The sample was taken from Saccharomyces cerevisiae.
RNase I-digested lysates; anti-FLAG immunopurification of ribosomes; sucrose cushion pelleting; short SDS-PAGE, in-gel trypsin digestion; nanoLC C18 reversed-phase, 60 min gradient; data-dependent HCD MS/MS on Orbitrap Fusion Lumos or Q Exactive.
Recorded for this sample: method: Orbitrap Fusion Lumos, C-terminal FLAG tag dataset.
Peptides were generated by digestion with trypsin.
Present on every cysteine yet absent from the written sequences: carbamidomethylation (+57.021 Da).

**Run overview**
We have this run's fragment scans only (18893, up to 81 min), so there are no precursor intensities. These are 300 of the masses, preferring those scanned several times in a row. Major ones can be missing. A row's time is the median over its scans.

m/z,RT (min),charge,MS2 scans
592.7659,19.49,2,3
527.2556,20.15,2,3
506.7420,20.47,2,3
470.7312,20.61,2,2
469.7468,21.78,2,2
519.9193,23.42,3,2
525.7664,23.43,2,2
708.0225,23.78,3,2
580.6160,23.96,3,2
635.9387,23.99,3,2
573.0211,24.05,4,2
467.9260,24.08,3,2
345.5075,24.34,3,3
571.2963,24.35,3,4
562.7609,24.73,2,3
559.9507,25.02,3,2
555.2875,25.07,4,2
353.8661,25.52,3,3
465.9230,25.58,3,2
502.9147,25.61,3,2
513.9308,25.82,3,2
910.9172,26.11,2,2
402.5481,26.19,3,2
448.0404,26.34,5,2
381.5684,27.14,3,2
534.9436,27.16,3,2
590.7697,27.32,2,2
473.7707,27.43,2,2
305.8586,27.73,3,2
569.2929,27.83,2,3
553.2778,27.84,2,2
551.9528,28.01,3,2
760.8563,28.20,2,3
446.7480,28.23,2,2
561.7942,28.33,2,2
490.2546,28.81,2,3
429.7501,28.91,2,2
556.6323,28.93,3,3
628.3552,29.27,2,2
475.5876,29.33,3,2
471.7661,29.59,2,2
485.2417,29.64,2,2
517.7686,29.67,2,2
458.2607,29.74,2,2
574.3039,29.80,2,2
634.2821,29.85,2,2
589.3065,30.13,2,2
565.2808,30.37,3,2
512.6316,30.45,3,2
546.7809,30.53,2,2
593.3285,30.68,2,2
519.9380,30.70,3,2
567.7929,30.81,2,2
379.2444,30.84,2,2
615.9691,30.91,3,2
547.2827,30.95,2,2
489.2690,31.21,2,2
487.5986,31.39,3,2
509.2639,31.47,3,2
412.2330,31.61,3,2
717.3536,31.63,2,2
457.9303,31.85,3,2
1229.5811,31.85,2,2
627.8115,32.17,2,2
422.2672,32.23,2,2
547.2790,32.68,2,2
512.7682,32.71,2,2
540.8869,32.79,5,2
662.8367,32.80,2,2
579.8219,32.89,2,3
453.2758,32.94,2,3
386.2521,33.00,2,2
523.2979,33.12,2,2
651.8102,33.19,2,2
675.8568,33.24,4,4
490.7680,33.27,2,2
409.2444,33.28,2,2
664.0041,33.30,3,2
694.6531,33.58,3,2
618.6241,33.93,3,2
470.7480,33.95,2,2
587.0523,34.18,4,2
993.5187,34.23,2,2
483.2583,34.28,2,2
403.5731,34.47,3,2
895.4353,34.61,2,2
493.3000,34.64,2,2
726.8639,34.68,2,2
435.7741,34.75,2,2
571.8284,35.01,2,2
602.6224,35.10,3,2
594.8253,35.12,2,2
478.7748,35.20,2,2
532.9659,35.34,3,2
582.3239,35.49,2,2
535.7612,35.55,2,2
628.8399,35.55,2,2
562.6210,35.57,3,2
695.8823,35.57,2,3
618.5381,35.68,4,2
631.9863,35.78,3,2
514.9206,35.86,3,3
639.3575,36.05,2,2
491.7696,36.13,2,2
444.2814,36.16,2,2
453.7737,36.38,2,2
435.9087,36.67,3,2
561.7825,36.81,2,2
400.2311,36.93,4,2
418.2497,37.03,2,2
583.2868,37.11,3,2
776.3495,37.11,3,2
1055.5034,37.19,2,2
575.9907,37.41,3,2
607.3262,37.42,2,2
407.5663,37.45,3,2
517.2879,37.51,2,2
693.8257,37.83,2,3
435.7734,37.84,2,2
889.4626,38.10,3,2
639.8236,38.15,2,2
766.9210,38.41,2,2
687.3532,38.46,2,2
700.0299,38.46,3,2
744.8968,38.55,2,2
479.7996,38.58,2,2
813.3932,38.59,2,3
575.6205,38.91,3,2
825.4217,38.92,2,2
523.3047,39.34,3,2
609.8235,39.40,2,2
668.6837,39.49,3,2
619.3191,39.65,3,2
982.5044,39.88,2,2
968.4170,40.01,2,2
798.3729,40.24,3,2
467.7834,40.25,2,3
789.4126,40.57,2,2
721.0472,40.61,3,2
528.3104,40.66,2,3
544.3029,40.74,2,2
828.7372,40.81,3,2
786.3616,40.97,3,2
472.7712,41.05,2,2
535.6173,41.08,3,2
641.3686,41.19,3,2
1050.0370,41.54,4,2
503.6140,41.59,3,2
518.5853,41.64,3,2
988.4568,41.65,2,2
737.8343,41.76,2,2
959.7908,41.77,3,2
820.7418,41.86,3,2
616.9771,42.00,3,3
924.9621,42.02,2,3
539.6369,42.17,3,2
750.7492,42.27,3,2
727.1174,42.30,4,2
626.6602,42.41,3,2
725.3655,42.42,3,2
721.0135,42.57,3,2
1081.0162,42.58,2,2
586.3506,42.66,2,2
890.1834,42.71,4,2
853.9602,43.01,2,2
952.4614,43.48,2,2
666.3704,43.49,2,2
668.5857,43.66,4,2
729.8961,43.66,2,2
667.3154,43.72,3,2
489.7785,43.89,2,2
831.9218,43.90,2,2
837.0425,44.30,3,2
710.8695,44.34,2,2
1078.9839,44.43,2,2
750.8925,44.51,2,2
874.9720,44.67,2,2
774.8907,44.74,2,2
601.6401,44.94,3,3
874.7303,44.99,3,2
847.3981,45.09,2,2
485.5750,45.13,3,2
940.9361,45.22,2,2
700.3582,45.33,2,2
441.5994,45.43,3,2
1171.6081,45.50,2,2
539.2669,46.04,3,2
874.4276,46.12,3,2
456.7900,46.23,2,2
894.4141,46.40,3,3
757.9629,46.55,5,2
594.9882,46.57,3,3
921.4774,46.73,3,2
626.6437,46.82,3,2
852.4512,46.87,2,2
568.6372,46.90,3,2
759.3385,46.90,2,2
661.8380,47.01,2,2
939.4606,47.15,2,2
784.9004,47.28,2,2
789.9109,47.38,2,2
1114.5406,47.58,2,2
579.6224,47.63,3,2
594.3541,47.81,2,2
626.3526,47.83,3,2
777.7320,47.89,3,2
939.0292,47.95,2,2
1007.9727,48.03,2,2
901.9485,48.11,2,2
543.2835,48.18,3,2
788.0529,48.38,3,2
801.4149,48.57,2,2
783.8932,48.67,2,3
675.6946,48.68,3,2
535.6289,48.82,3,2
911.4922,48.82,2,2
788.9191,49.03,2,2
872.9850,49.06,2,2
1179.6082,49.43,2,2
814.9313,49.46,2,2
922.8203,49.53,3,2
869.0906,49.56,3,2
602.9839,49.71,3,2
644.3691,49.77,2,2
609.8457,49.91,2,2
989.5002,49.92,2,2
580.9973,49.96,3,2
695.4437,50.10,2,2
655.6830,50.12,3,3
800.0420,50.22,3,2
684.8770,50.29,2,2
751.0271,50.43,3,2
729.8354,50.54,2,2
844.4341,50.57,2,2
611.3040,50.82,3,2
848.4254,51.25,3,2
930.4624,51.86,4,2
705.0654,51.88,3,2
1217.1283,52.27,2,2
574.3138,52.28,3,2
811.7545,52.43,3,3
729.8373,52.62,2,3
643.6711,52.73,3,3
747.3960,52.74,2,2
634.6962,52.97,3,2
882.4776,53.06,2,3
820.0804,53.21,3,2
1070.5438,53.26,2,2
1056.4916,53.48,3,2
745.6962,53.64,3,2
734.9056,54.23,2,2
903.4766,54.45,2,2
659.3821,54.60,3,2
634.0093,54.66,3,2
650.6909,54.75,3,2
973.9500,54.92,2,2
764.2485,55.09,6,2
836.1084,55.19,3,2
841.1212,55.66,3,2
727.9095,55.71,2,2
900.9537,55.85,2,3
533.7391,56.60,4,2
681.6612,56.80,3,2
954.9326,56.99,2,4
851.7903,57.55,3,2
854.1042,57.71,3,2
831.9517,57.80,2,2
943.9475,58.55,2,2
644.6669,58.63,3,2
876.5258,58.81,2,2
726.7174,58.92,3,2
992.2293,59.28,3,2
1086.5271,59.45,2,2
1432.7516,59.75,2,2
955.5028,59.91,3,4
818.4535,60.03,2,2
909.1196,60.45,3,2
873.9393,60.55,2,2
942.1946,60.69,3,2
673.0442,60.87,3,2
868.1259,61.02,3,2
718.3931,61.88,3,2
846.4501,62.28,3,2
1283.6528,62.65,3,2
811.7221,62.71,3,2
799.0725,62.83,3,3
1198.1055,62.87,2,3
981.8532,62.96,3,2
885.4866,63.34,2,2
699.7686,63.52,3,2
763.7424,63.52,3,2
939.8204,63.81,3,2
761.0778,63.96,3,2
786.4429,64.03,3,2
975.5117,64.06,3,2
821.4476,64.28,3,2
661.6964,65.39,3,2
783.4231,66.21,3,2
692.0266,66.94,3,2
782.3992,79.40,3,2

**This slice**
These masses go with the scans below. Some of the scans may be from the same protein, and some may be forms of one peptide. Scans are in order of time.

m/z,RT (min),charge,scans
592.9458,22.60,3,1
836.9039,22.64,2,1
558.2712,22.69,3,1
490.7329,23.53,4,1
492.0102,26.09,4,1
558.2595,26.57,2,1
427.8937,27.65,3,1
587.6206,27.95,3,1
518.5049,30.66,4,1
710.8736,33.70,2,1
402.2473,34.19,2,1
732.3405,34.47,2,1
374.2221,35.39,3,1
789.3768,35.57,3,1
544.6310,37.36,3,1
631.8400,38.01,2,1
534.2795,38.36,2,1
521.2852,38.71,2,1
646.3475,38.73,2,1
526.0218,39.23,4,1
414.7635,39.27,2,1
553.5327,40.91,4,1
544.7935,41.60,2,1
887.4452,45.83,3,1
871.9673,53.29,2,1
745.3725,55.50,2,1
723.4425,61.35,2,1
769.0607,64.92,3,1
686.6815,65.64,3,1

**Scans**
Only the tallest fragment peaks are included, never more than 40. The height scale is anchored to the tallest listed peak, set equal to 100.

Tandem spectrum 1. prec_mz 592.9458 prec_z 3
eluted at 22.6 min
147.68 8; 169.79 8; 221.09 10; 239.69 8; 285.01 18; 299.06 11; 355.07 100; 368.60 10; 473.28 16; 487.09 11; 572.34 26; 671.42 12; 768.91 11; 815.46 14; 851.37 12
Marked peaks: 473.28 is y4, 572.34 is y5, 671.42 is y6, 815.46 is y8
Candidate peptides: {"KEDDEEESGSVVLQGR": "90%"}
Source protein: Pre-mRNA-splicing factor RSE1 (RSE1, Q04693)

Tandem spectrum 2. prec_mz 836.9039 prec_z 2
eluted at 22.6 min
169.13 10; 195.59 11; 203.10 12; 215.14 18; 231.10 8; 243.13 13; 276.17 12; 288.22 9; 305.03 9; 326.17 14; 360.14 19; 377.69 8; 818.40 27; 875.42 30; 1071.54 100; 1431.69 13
Marked peaks: 203.10 is internal-ET-28, 215.14 is a2, 231.10 is internal-ET, 243.13 is b2, 276.17 is y2, 326.17 is b3-18, 360.14 is internal-ETE, 818.40 is y8, 875.42 is y9, 1071.54 is y11
Candidate peptides: {"IETEEPVGPSTGAETR": "90%"}
Source protein: Inner nuclear membrane protein HEH2 (HEH2, Q03281)

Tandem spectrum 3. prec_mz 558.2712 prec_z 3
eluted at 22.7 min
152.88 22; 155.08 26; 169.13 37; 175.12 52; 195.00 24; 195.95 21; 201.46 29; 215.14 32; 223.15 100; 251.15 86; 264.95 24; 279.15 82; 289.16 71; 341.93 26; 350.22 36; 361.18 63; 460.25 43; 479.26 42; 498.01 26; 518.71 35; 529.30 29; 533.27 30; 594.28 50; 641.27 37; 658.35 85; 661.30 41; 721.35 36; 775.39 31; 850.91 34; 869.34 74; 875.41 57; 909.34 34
Marked peaks: 175.12 is y1, 215.14 is a2, 361.18 is y7(2+), 533.27 is y5, 721.35 is y7, 875.41 is y9
Candidate peptides: {"IETEEPVGPSTGAETR": "90%"}
Source protein: Inner nuclear membrane protein HEH2 (HEH2, Q03281)

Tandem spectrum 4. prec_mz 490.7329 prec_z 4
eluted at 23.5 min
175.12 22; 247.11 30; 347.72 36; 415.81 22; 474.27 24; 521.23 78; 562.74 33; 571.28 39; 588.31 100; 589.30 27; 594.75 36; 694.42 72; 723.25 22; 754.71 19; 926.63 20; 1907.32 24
Marked peaks: 175.12 is y1, 474.27 is y4, 521.23 is b9(2+), 571.28 is y5-17, 588.31 is y5, 594.75 is b10(2+)
Candidate peptides: {"KIHDTSDEDM(ox)AINGLER": "90%"}
Source protein: Inorganic phosphate transporter PHO84 (PHO84, P25297)

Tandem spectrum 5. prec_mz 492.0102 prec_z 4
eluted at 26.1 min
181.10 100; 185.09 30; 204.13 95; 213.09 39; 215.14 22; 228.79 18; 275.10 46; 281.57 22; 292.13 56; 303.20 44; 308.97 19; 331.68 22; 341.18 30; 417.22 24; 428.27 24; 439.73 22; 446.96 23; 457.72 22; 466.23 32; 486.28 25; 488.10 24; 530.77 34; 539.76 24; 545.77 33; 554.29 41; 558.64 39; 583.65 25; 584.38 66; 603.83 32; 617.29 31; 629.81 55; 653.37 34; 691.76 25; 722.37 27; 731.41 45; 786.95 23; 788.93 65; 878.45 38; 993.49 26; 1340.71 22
Marked peaks: 204.13 is y2, 275.10 is b2-17, 292.13 is b2, 303.20 is y3, 554.29 is y10(2+), 558.64 is y16(3+), 584.38 is y6, 603.83 is y11(2+), 653.37 is y12(2+), 731.41 is y14(2+), 788.93 is y15(2+)
Candidate peptides: {"YQPDGVVVHRDDPALVGK": "99%"}
Source protein: Transcription regulatory protein SNF6 (SNF6, P18888)

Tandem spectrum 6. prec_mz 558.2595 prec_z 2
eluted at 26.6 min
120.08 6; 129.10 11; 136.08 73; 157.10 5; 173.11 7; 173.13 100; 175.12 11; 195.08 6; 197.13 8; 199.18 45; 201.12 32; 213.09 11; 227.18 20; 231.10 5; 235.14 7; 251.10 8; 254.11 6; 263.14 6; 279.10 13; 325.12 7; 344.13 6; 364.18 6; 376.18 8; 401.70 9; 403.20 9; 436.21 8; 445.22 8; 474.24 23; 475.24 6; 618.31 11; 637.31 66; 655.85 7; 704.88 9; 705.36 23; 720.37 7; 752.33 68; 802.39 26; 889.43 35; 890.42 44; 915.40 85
Marked peaks: 136.08 is imm. Y, 173.13 is a2, 175.12 is y1, 201.12 is b2, 251.10 is internal-YD-28, 279.10 is internal-YD, 364.18 is b3, 403.20 is y3, 474.24 is y4, 637.31 is y5, 752.33 is y6, 915.40 is y7
Candidate peptides: {"SLYDYANNR": "99%"}
Source protein: Actin-related protein 4 (ARP4, P80428)

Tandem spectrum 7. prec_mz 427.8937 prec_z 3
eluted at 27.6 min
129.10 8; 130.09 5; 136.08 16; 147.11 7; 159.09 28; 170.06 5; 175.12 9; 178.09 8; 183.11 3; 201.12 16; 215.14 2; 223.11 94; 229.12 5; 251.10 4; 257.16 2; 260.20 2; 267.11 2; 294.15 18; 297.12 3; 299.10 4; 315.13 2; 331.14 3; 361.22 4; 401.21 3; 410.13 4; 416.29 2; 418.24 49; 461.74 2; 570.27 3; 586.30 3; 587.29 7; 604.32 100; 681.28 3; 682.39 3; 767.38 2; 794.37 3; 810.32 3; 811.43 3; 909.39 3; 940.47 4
Marked peaks: 129.10 is y1-18, 130.09 is y1-17, 147.11 is y1, 201.12 is a2, 229.12 is b2, 260.20 is y2, 416.29 is y4, 461.74 is y8-18(2+), 682.39 is y6, 811.43 is y7, 940.47 is y8
Candidate peptides: {"IDLEEHEGVIK": "90%"}
Source protein: 25S rRNA (adenine(2142)-N(1))-methyltransferase (BMT2, P38278)

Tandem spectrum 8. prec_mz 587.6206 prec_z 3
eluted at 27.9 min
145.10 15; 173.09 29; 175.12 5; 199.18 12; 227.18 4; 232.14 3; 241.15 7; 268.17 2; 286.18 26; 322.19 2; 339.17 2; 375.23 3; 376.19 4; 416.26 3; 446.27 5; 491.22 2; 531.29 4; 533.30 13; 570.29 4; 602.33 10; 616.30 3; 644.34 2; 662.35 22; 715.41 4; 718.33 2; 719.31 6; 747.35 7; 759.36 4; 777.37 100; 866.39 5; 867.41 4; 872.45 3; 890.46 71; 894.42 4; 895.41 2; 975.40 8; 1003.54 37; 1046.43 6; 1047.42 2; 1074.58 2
Marked peaks: 175.12 is y1, 416.26 is y3, 531.29 is y4, 602.33 is y5, 616.30 is b6, 715.41 is y6, 975.40 is b9, 1046.43 is b10
Candidate peptides: {"RGATTEEDDALADQLR": "90%"}
Source protein: Anthranilate synthase component 1 (TRP2, P00899)
Probable co-eluting peptide: TALIDESATVR/2 at m/z 588.31, with 173.09 is b2, 286.18 is b3, 375.23 is y3, 446.27 is y4, 533.30 is y5, 662.35 is y6, 777.37 is y7, 890.46 is y8, 1003.54 is y9, 1074.58 is y10

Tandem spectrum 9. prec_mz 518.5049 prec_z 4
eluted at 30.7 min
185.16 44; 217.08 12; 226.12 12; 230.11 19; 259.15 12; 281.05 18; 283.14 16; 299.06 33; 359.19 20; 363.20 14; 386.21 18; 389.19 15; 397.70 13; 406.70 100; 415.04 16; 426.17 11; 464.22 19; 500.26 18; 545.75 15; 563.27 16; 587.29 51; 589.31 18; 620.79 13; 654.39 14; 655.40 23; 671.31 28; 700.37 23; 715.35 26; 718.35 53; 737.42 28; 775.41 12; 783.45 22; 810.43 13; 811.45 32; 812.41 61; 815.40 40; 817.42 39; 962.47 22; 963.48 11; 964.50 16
Marked peaks: 226.12 is internal-PQ, 259.15 is b5-18(2+), 359.19 is b7-18(2+), 363.20 is y3, 397.70 is y7-18(2+), 406.70 is y7(2+), 426.17 is internal-FYD, 464.22 is y8(2+), 500.26 is y4, 545.75 is y9(2+), 587.29 is y5, 589.31 is b6-17, 715.35 is y6, 718.35 is b7-17, 812.41 is y7, 817.42 is b8-17
Candidate peptides: {"QGLVHAEVFYDPQSHTSR": "90%"}
Source protein: Adenine deaminase (AAH1, P53909)

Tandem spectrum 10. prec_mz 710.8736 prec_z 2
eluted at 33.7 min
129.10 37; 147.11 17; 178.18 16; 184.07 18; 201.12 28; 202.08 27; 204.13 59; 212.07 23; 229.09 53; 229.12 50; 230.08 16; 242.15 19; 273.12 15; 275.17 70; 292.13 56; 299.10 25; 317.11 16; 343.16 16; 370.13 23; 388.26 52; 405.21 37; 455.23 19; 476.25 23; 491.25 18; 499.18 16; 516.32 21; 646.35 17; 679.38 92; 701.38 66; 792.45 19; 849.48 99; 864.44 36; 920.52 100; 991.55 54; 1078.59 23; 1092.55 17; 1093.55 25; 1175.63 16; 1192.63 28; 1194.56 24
Marked peaks: 129.10 is y1-18, 147.11 is y1, 184.07 is internal-NS-18, 201.12 is a2, 202.08 is internal-NS, 204.13 is y2, 229.12 is b2, 230.08 is internal-DN, 242.15 is internal-QI, 273.12 is internal-NSA, 275.17 is y3, 292.13 is internal-YQ, 299.10 is internal-DNS-18, 317.11 is internal-DNS, 343.16 is b3, 388.26 is y4, 405.21 is internal-IYQ, 476.25 is internal-YQIA, 516.32 is y5, 679.38 is y6, 792.45 is y7, 849.48 is y8, 920.52 is y9, 991.55 is y10, 1078.59 is y11, 1192.63 is y12
Candidate peptides: {"IDNSAAGIYQIAGK": "99%"}
Source protein: J protein JJJ1 (JJJ1, P53863)
Probable co-eluting peptide: NNVDIYPLNETK/2 at m/z 710.36, with 229.09 is b2, 491.25 is y4, 701.38 is y6, 864.44 is y7, 1092.55 is y9

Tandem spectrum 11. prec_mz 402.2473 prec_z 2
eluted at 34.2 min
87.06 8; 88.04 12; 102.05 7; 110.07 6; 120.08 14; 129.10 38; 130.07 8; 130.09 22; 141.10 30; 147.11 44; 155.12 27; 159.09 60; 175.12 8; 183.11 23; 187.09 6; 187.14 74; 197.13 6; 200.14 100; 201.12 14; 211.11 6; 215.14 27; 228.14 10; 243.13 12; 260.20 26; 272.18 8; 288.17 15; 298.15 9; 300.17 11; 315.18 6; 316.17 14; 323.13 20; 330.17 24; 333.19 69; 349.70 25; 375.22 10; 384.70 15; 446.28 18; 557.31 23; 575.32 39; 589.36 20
Marked peaks: 88.04 is imm. D, 129.10 is y1-18, 130.09 is y1-17, 147.11 is y1, 187.14 is a2, 197.13 is b2-18, 215.14 is b2, 260.20 is y2, 330.17 is internal-TLD, 375.22 is y3, 589.36 is y5
Candidate peptides: {"TLTLDLK": "95%"}
Source protein: Actin-related protein 7 (ARP7, Q12406)

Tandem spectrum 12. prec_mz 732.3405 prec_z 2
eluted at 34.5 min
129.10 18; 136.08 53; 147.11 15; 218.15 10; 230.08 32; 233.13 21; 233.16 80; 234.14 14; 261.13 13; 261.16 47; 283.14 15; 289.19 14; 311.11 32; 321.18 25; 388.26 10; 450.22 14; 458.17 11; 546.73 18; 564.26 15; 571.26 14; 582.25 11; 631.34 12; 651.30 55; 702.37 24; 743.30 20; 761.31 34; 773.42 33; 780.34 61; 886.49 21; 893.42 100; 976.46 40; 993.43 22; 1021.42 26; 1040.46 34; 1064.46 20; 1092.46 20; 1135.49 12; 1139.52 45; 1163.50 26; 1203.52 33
Marked peaks: 129.10 is y1-18, 136.08 is imm. Y, 147.11 is y1, 233.13 is internal-M(ox)L-28, 233.16 is a2, 234.14 is y2, 261.13 is internal-M(ox)L, 261.16 is b2, 311.11 is internal-YM(ox), 321.18 is y3, 450.22 is y4, 458.17 is internal-FYM(ox), 564.26 is y5, 571.26 is b4, 651.30 is y6, 780.34 is y7, 893.42 is y8, 976.46 is y9-64, 1040.46 is y9, 1139.52 is y10-64, 1203.52 is y10
Candidate peptides: {"LFYM(ox)LESNESSK": "99%"}
Source protein: Importin subunit beta-4 (KAP123, P40069)

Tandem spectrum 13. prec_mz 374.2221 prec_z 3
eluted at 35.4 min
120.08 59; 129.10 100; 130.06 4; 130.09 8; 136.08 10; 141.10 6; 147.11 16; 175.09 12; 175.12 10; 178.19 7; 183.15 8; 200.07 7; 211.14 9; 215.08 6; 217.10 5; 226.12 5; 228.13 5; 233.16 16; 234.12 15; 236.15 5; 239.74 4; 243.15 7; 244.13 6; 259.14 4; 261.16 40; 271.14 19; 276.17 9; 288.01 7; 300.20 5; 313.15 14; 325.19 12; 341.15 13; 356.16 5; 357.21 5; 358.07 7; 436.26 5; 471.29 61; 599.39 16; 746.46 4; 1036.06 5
Marked peaks: 120.08 is imm. F, 129.10 is y1-18, 130.09 is y1-17, 147.11 is y1, 183.15 is internal-PL-28, 211.14 is internal-PL, 228.13 is internal-LN, 234.12 is a2, 236.15 is y4(2+), 244.13 is y2-17, 261.16 is y2, 276.17 is internal-FK, 300.20 is y5(2+), 325.19 is internal-PLN, 357.21 is y3-17, 471.29 is y4, 599.39 is y5, 746.46 is y6
Candidate peptides: {"NFLFKPLNK": "98%"}
Source protein: Actin-related protein 7 (ARP7, Q12406)

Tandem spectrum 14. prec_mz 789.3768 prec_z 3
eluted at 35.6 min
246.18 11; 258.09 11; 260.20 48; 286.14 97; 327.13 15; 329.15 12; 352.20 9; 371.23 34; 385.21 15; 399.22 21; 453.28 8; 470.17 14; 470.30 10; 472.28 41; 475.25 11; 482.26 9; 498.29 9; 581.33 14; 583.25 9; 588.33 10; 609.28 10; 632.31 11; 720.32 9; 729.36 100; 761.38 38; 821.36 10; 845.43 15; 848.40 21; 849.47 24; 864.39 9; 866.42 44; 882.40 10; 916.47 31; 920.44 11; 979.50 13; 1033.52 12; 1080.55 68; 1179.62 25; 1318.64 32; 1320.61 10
Marked peaks: 246.18 is y2, 475.25 is y4, 588.33 is y5, 845.43 is y7, 864.39 is b8-18, 882.40 is b8, 916.47 is y8
Candidate peptides: {"EGKPYYGSPNDEIAEQINDVK": "90%"}
Source protein: DNA topoisomerase 2 (TOP2, P06786)

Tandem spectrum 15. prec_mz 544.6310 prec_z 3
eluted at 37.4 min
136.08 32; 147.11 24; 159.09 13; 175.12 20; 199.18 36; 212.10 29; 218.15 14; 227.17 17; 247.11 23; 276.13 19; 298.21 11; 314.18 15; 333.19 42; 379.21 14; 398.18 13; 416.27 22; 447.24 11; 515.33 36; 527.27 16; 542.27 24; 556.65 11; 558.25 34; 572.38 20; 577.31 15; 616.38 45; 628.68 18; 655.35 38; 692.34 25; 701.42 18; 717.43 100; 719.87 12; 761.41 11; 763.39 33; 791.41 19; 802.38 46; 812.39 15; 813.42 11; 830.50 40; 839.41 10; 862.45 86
Marked peaks: 175.12 is y1, 416.27 is y3, 515.33 is y4, 558.25 is b5, 616.38 is y5, 717.43 is y6, 802.38 is b7, 830.50 is y7
Candidate peptides: {"NKGEEPFLTTVQLR": "99%"}
Source protein: Inner nuclear membrane protein HEH2 (HEH2, Q03281)

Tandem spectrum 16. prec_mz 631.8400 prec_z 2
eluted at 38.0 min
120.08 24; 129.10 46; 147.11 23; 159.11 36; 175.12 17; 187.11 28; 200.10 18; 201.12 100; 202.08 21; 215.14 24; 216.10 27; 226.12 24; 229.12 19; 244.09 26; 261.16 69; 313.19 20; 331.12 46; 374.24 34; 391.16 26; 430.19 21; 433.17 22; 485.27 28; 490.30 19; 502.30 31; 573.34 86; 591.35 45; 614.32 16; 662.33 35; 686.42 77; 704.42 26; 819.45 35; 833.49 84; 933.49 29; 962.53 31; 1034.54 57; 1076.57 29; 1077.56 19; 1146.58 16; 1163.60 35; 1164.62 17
Marked peaks: 120.08 is imm. F, 129.10 is y1-18, 147.11 is y1, 159.11 is a2, 187.11 is b2, 200.10 is internal-AQ, 202.08 is internal-SN, 216.10 is internal-NE-28, 244.09 is internal-NE, 261.16 is y2, 313.19 is internal-LAQ, 331.12 is internal-SNE, 374.24 is y3, 391.16 is internal-NEF, 430.19 is b4, 485.27 is y4-17, 502.30 is y4, 573.34 is y5, 686.42 is y6, 833.49 is y7, 962.53 is y8, 1076.57 is y9, 1146.58 is y10-17, 1163.60 is y10
Candidate peptides: {"VSNEFLAQLNK": "99%"}
Source protein: Inner nuclear membrane protein HEH2 (HEH2, Q03281)

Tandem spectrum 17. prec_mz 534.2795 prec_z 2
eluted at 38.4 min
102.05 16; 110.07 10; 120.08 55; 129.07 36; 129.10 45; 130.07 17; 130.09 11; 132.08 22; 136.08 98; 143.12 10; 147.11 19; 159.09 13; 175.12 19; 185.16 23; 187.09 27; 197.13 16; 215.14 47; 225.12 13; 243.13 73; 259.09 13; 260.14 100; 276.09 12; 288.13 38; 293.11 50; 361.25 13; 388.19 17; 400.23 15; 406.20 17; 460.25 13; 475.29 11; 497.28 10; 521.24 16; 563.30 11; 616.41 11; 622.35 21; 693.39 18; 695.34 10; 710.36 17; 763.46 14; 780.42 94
Marked peaks: 120.08 is imm. F, 129.10 is y1-18, 130.09 is y1-17, 147.11 is y1, 159.09 is imm. W, 260.14 is a2, 288.13 is b2, 361.25 is y3, 475.29 is y4, 622.35 is y5, 693.39 is y6, 780.42 is y7
Candidate peptides: {"TWSAFNTLK": "99%"}
Source protein: J protein JJJ1 (JJJ1, P53863)

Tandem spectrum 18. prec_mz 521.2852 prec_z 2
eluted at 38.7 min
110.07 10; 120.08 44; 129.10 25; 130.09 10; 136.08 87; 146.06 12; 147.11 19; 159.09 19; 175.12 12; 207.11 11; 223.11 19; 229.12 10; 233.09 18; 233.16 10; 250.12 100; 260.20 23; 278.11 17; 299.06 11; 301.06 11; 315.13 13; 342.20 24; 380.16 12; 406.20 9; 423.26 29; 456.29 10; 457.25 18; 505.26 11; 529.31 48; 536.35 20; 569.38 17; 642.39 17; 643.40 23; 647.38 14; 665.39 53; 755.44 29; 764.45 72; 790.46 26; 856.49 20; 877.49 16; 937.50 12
Marked peaks: 129.10 is y1-18, 130.09 is y1-17, 136.08 is imm. Y, 147.11 is y1, 229.12 is internal-VE, 250.12 is a2, 260.20 is y2, 278.11 is b2, 342.20 is internal-VEL, 406.20 is internal-ELY, 423.26 is y3, 505.26 is internal-YVEL, 536.35 is y4, 647.38 is y5-18, 665.39 is y5, 764.45 is y6
Candidate peptides: {"NYVELYLK": "99%"}
Source protein: DNA topoisomerase 2 (TOP2, P06786)

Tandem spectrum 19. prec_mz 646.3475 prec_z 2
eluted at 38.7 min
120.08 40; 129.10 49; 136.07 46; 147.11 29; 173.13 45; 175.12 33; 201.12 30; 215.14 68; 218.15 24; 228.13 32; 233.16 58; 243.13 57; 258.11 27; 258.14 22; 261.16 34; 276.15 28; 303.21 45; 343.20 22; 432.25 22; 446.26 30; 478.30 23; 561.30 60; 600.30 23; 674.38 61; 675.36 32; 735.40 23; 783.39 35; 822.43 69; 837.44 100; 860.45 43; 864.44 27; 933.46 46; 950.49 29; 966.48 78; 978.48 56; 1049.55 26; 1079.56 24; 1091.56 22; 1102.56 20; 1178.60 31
Marked peaks: 120.08 is imm. F, 129.10 is y1-18, 147.11 is y1, 173.13 is a2, 201.12 is b2, 218.15 is y2, 478.30 is y4, 735.40 is y6, 864.44 is y7, 978.48 is y8, 1091.56 is y9, 1178.60 is y10
Candidate peptides: {"LSLNEQEFLAK": "99%"}
Source protein: Pre-mRNA-splicing factor RSE1 (RSE1, Q04693)

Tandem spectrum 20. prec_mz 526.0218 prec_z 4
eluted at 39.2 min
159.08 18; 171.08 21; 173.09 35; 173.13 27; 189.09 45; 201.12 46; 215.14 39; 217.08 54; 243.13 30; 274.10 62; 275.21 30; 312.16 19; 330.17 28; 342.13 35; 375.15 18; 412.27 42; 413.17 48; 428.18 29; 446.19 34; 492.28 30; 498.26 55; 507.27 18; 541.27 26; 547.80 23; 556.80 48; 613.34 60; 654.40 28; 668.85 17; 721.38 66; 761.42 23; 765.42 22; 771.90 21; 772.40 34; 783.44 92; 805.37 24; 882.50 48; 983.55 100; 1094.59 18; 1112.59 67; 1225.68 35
Marked peaks: 159.08 is internal-SA, 171.08 is internal-TS-18, 173.09 is b2, 173.13 is internal-TV-28, 189.09 is internal-TS, 201.12 is internal-TV, 215.14 is internal-LT, 217.08 is internal-SE, 243.13 is internal-EL, 274.10 is internal-SAD, 275.21 is y2, 312.16 is internal-DLT-18, 330.17 is internal-DLT, 375.15 is internal-TSAD, 412.27 is y3, 428.18 is b5-18, 446.19 is b5, 492.28 is y8(2+), 541.27 is b6-18, 547.80 is y9-18(2+), 556.80 is y9(2+), 613.34 is y10(2+), 654.40 is y5, 668.85 is y11-18(2+), 721.38 is y12(2+), 765.42 is y6-18, 771.90 is y13(2+), 772.40 is y13(2+) iso1, 783.44 is y6, 882.50 is y7, 983.55 is y8, 1094.59 is y9-18, 1112.59 is y9, 1225.68 is y10
Candidate peptides: {"ATSADLTSELETVEELHKK": "99%"}
Source protein: Inner nuclear membrane protein HEH2 (HEH2, Q03281)

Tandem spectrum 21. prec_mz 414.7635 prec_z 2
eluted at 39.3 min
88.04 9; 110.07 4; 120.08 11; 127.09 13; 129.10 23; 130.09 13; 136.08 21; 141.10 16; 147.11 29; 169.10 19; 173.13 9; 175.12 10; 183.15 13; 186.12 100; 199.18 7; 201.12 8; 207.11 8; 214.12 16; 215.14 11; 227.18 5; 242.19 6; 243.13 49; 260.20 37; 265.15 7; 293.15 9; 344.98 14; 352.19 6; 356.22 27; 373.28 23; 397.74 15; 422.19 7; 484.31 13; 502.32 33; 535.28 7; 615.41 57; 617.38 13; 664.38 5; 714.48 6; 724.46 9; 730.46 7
Marked peaks: 129.10 is y1-18, 130.09 is y1-17, 147.11 is y1, 186.12 is a2, 199.18 is internal-IL-28, 214.12 is b2, 215.14 is internal-LE-28, 227.18 is internal-IL, 242.19 is y2-18, 243.13 is internal-LE, 260.20 is y2, 356.22 is internal-LEI, 373.28 is y3, 484.31 is y4-18, 502.32 is y4, 615.41 is y5, 714.48 is y6
Candidate peptides: {"NVLEILK": "99%"}
Source protein: Inner nuclear membrane protein HEH2 (HEH2, Q03281)

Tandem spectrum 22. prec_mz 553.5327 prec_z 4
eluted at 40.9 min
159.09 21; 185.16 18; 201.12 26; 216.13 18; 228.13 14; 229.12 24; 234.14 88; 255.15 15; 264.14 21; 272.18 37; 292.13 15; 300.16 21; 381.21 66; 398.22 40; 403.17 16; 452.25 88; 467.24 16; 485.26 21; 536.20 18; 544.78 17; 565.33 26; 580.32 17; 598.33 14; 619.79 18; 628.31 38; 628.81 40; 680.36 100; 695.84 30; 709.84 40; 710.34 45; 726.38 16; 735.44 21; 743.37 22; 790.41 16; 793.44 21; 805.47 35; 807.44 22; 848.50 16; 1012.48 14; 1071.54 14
Marked peaks: 201.12 is internal-SL, 216.13 is y2-18, 229.12 is internal-ID, 234.14 is y2, 300.16 is internal-DLA, 381.21 is y3, 398.22 is b3, 452.25 is y4, 467.24 is b4-18, 485.26 is b4, 565.33 is y5, 580.32 is b5-18, 598.33 is b5, 619.79 is b11-17(2+), 628.31 is b11(2+), 628.81 is b11(2+) iso1, 680.36 is y6, 709.84 is b12(2+), 710.34 is b12(2+) iso1, 726.38 is b6, 743.37 is y13(2+), 793.44 is y7, 1012.48 is b9, 1071.54 is y9
Candidate peptides: {"IFHSLQGNDKDYIDLAFSK": "99%"}
Source protein: DNA topoisomerase 2 (TOP2, P06786)

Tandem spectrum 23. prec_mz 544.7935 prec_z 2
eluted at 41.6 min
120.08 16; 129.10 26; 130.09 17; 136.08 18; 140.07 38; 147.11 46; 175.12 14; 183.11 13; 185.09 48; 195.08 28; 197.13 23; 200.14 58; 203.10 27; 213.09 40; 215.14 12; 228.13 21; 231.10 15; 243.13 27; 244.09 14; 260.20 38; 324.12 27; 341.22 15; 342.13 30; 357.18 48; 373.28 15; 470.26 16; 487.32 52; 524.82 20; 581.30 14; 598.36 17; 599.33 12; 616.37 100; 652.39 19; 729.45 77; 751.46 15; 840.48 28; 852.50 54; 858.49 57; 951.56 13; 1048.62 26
Marked peaks: 129.10 is y1-18, 130.09 is y1-17, 147.11 is y1, 200.14 is internal-NL-28, 203.10 is a2, 213.09 is b2-18, 215.14 is internal-EL-28, 228.13 is internal-NL, 231.10 is b2, 243.13 is internal-EL, 244.09 is internal-EN, 260.20 is y2, 341.22 is internal-NLL, 342.13 is b3-18, 357.18 is internal-LEN, 373.28 is y3, 470.26 is internal-LENL, 487.32 is y4, 598.36 is y5-18, 599.33 is y5-17, 616.37 is y5, 729.45 is y6, 840.48 is y7-18, 858.49 is y7
Candidate peptides: {"ETELENLLK": "99%"}
Source protein: DNA topoisomerase 2 (TOP2, P06786)

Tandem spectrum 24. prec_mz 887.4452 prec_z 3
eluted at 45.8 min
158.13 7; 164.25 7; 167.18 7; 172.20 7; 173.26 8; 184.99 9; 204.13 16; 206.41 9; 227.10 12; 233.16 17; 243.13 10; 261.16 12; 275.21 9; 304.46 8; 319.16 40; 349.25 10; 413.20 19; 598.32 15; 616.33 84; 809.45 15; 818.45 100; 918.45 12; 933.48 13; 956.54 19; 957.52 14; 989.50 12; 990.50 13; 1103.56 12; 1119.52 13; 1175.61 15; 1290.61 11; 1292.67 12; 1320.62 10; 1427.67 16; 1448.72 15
Marked peaks: 818.45 is y7, 933.48 is y8, 1175.61 is y10, 1290.61 is y11, 1427.67 is y12
Candidate peptides: {"KTLEEINELYHDEIDPATLNFR": "60%", "something unlisted": "40%"}
Source protein: Inorganic phosphate transporter PHO84 (PHO84, P25297), if the peptide is right

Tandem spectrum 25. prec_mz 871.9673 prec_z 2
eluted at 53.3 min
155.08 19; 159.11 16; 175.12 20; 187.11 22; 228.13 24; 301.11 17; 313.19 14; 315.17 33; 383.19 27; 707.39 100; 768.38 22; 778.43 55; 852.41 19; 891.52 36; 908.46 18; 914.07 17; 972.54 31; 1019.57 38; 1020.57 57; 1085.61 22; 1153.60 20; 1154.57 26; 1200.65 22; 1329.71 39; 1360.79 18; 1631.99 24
Marked peaks: 159.11 is a2, 175.12 is y1, 187.11 is b2, 315.17 is b3, 972.54 is y8, 1085.61 is y9, 1200.65 is y10, 1329.71 is y11
Candidate peptides: {"SVQVEDIIQTINEVR": "99%"}
Source protein: Pre-mRNA-splicing factor RSE1 (RSE1, Q04693)

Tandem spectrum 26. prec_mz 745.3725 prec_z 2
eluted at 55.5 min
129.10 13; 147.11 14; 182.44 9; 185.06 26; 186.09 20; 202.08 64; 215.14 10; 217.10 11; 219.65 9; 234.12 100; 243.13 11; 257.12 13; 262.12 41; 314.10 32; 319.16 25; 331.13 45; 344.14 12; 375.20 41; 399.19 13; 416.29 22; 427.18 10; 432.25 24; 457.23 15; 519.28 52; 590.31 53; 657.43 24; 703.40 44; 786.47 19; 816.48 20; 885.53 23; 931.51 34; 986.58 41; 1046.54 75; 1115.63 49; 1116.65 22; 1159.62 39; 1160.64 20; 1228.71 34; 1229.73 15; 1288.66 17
Marked peaks: 129.10 is y1-18, 147.11 is y1, 185.06 is b2-17, 202.08 is b2, 215.14 is internal-EL-28, 243.13 is internal-EL, 314.10 is b3-17, 319.16 is y3, 331.13 is b3, 344.14 is internal-LDD, 427.18 is b4-17, 432.25 is y4, 457.23 is internal-LDDL, 519.28 is y5, 590.31 is y6, 703.40 is y7, 816.48 is y8, 931.51 is y9, 1046.54 is y10, 1159.62 is y11, 1288.66 is y12
Candidate peptides: {"SNELDDLLASLGDK": "99%"}
Source protein: J protein JJJ1 (JJJ1, P53863)

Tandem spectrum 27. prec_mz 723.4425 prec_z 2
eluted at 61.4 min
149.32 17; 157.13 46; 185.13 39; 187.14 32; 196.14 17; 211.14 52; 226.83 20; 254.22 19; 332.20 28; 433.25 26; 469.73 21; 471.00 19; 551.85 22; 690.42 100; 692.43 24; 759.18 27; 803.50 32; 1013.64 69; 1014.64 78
Marked peaks: 157.13 is a2, 185.13 is b2, 211.14 is internal-PL, 332.20 is b3, 433.25 is b4, 690.42 is y6, 803.50 is y7, 1013.64 is y9, 1014.64 is y9 iso1
Candidate peptides: {"ALFTPLIPVSFLK": "90%"}
Source protein: E3 ubiquitin-protein ligase ITT1 (ITT1, Q04638)

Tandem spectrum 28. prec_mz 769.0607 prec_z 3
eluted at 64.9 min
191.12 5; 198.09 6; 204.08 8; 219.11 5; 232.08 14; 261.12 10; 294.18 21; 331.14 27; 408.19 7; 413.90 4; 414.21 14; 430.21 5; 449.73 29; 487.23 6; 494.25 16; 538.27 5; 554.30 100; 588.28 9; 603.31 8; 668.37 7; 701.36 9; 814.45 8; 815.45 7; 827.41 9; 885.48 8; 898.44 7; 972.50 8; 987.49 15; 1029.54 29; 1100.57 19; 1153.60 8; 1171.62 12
Marked peaks: 191.12 is internal-AF-28, 204.08 is a2, 219.11 is internal-AF, 232.08 is b2, 261.12 is internal-PY, 294.18 is y2, 331.14 is b3, 408.19 is internal-PYF, 430.21 is b4, 554.30 is y4, 588.28 is b6, 701.36 is b7, 814.45 is y6, 827.41 is b9-18, 885.48 is y7, 898.44 is b10-18, 972.50 is y8, 987.49 is b11, 1029.54 is y9, 1100.57 is y10, 1153.60 is y11-18, 1171.62 is y11
Candidate peptides: {"CAVVSAIGSAAFAAGSAFIPYFK": "99%"}
Source protein: Importin subunit beta-4 (KAP123, P40069)

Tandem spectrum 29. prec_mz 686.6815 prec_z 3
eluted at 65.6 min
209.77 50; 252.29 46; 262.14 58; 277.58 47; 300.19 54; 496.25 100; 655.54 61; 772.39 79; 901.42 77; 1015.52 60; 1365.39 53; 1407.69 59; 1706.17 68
Marked peaks: 262.14 is y2, 300.19 is internal-SLV, 496.25 is y4, 772.39 is y6, 901.42 is y7
Candidate peptides: {"TSSLVEELGQIEYIFSDK": "60%", "something unlisted": "40%"}
Source protein: Phospholipid-transporting ATPase DRS2 (DRS2, P39524), if the peptide is right

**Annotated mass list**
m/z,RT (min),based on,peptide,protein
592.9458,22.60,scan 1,KEDDEEESGSVVLQGR,RSE1
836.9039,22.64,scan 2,IETEEPVGPSTGAETR,HEH2
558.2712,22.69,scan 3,IETEEPVGPSTGAETR,HEH2
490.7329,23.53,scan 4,KIHDTSDEDM(ox)AINGLER,PHO84
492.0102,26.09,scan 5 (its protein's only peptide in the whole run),YQPDGVVVHRDDPALVGK,SNF6 (rests on one peptide)
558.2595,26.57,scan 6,SLYDYANNR,ARP4
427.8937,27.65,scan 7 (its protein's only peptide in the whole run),IDLEEHEGVIK,BMT2 (rests on one peptide)
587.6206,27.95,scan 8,RGATTEEDDALADQLR,TRP2
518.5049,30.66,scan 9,QGLVHAEVFYDPQSHTSR,AAH1
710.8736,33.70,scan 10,IDNSAAGIYQIAGK,JJJ1
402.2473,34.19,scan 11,TLTLDLK,ARP7
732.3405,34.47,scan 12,LFYM(ox)LESNESSK,KAP123
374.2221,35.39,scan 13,NFLFKPLNK,ARP7
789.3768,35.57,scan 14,EGKPYYGSPNDEIAEQINDVK,TOP2
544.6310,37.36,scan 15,NKGEEPFLTTVQLR,HEH2
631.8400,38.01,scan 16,VSNEFLAQLNK,HEH2
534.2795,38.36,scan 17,TWSAFNTLK,JJJ1
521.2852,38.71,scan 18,NYVELYLK,TOP2
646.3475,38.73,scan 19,LSLNEQEFLAK,RSE1
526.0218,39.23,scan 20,ATSADLTSELETVEELHKK,HEH2
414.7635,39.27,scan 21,NVLEILK,HEH2
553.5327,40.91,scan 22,IFHSLQGNDKDYIDLAFSK,TOP2
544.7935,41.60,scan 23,ETELENLLK,TOP2
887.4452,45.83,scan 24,KTLEEINELYHDEIDPATLNFR (uncertain),"PHO84, if the peptide is right"
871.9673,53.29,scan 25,SVQVEDIIQTINEVR,RSE1
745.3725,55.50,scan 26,SNELDDLLASLGDK,JJJ1
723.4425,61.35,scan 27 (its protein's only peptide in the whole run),ALFTPLIPVSFLK,ITT1 (rests on one peptide)
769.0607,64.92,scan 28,CAVVSAIGSAAFAAGSAFIPYFK,KAP123
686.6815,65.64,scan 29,TSSLVEELGQIEYIFSDK (uncertain),"DRS2, if the peptide is right"

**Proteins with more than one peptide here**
- Scans 1, 19 and 25: 3 peptides of Pre-mRNA-splicing factor RSE1 (RSE1, Q04693). These scans cover residues 1269-1284, 1329-1339 and 1343-1357 of its 1361 residues.
- Scans 2, 3, 15, 16, 20 and 21: 5 peptides of Inner nuclear membrane protein HEH2 (HEH2, Q03281). These scans cover residues 151-169, 191-201, 225-240, 490-496 and 599-612 of its 663 residues.
- Scans 10, 17 and 26: 3 peptides of J protein JJJ1 (JJJ1, P53863). These scans cover residues 113-126, 197-205 and 487-500 of its 590 residues.
- Scans 11 and 13: 2 peptides of Actin-related protein 7 (ARP7, Q12406). These scans cover residues 289-304 of its 477 residues.
- Scans 12 and 28: 2 peptides of Importin subunit beta-4 (KAP123, P40069). These scans cover residues 486-497 and 500-522 of its 1113 residues.
- Scans 14, 18, 22 and 23: 4 peptides of DNA topoisomerase 2 (TOP2, P06786). These scans cover residues 249-256, 626-644, 1063-1083 and 1140-1148 of its 1428 residues.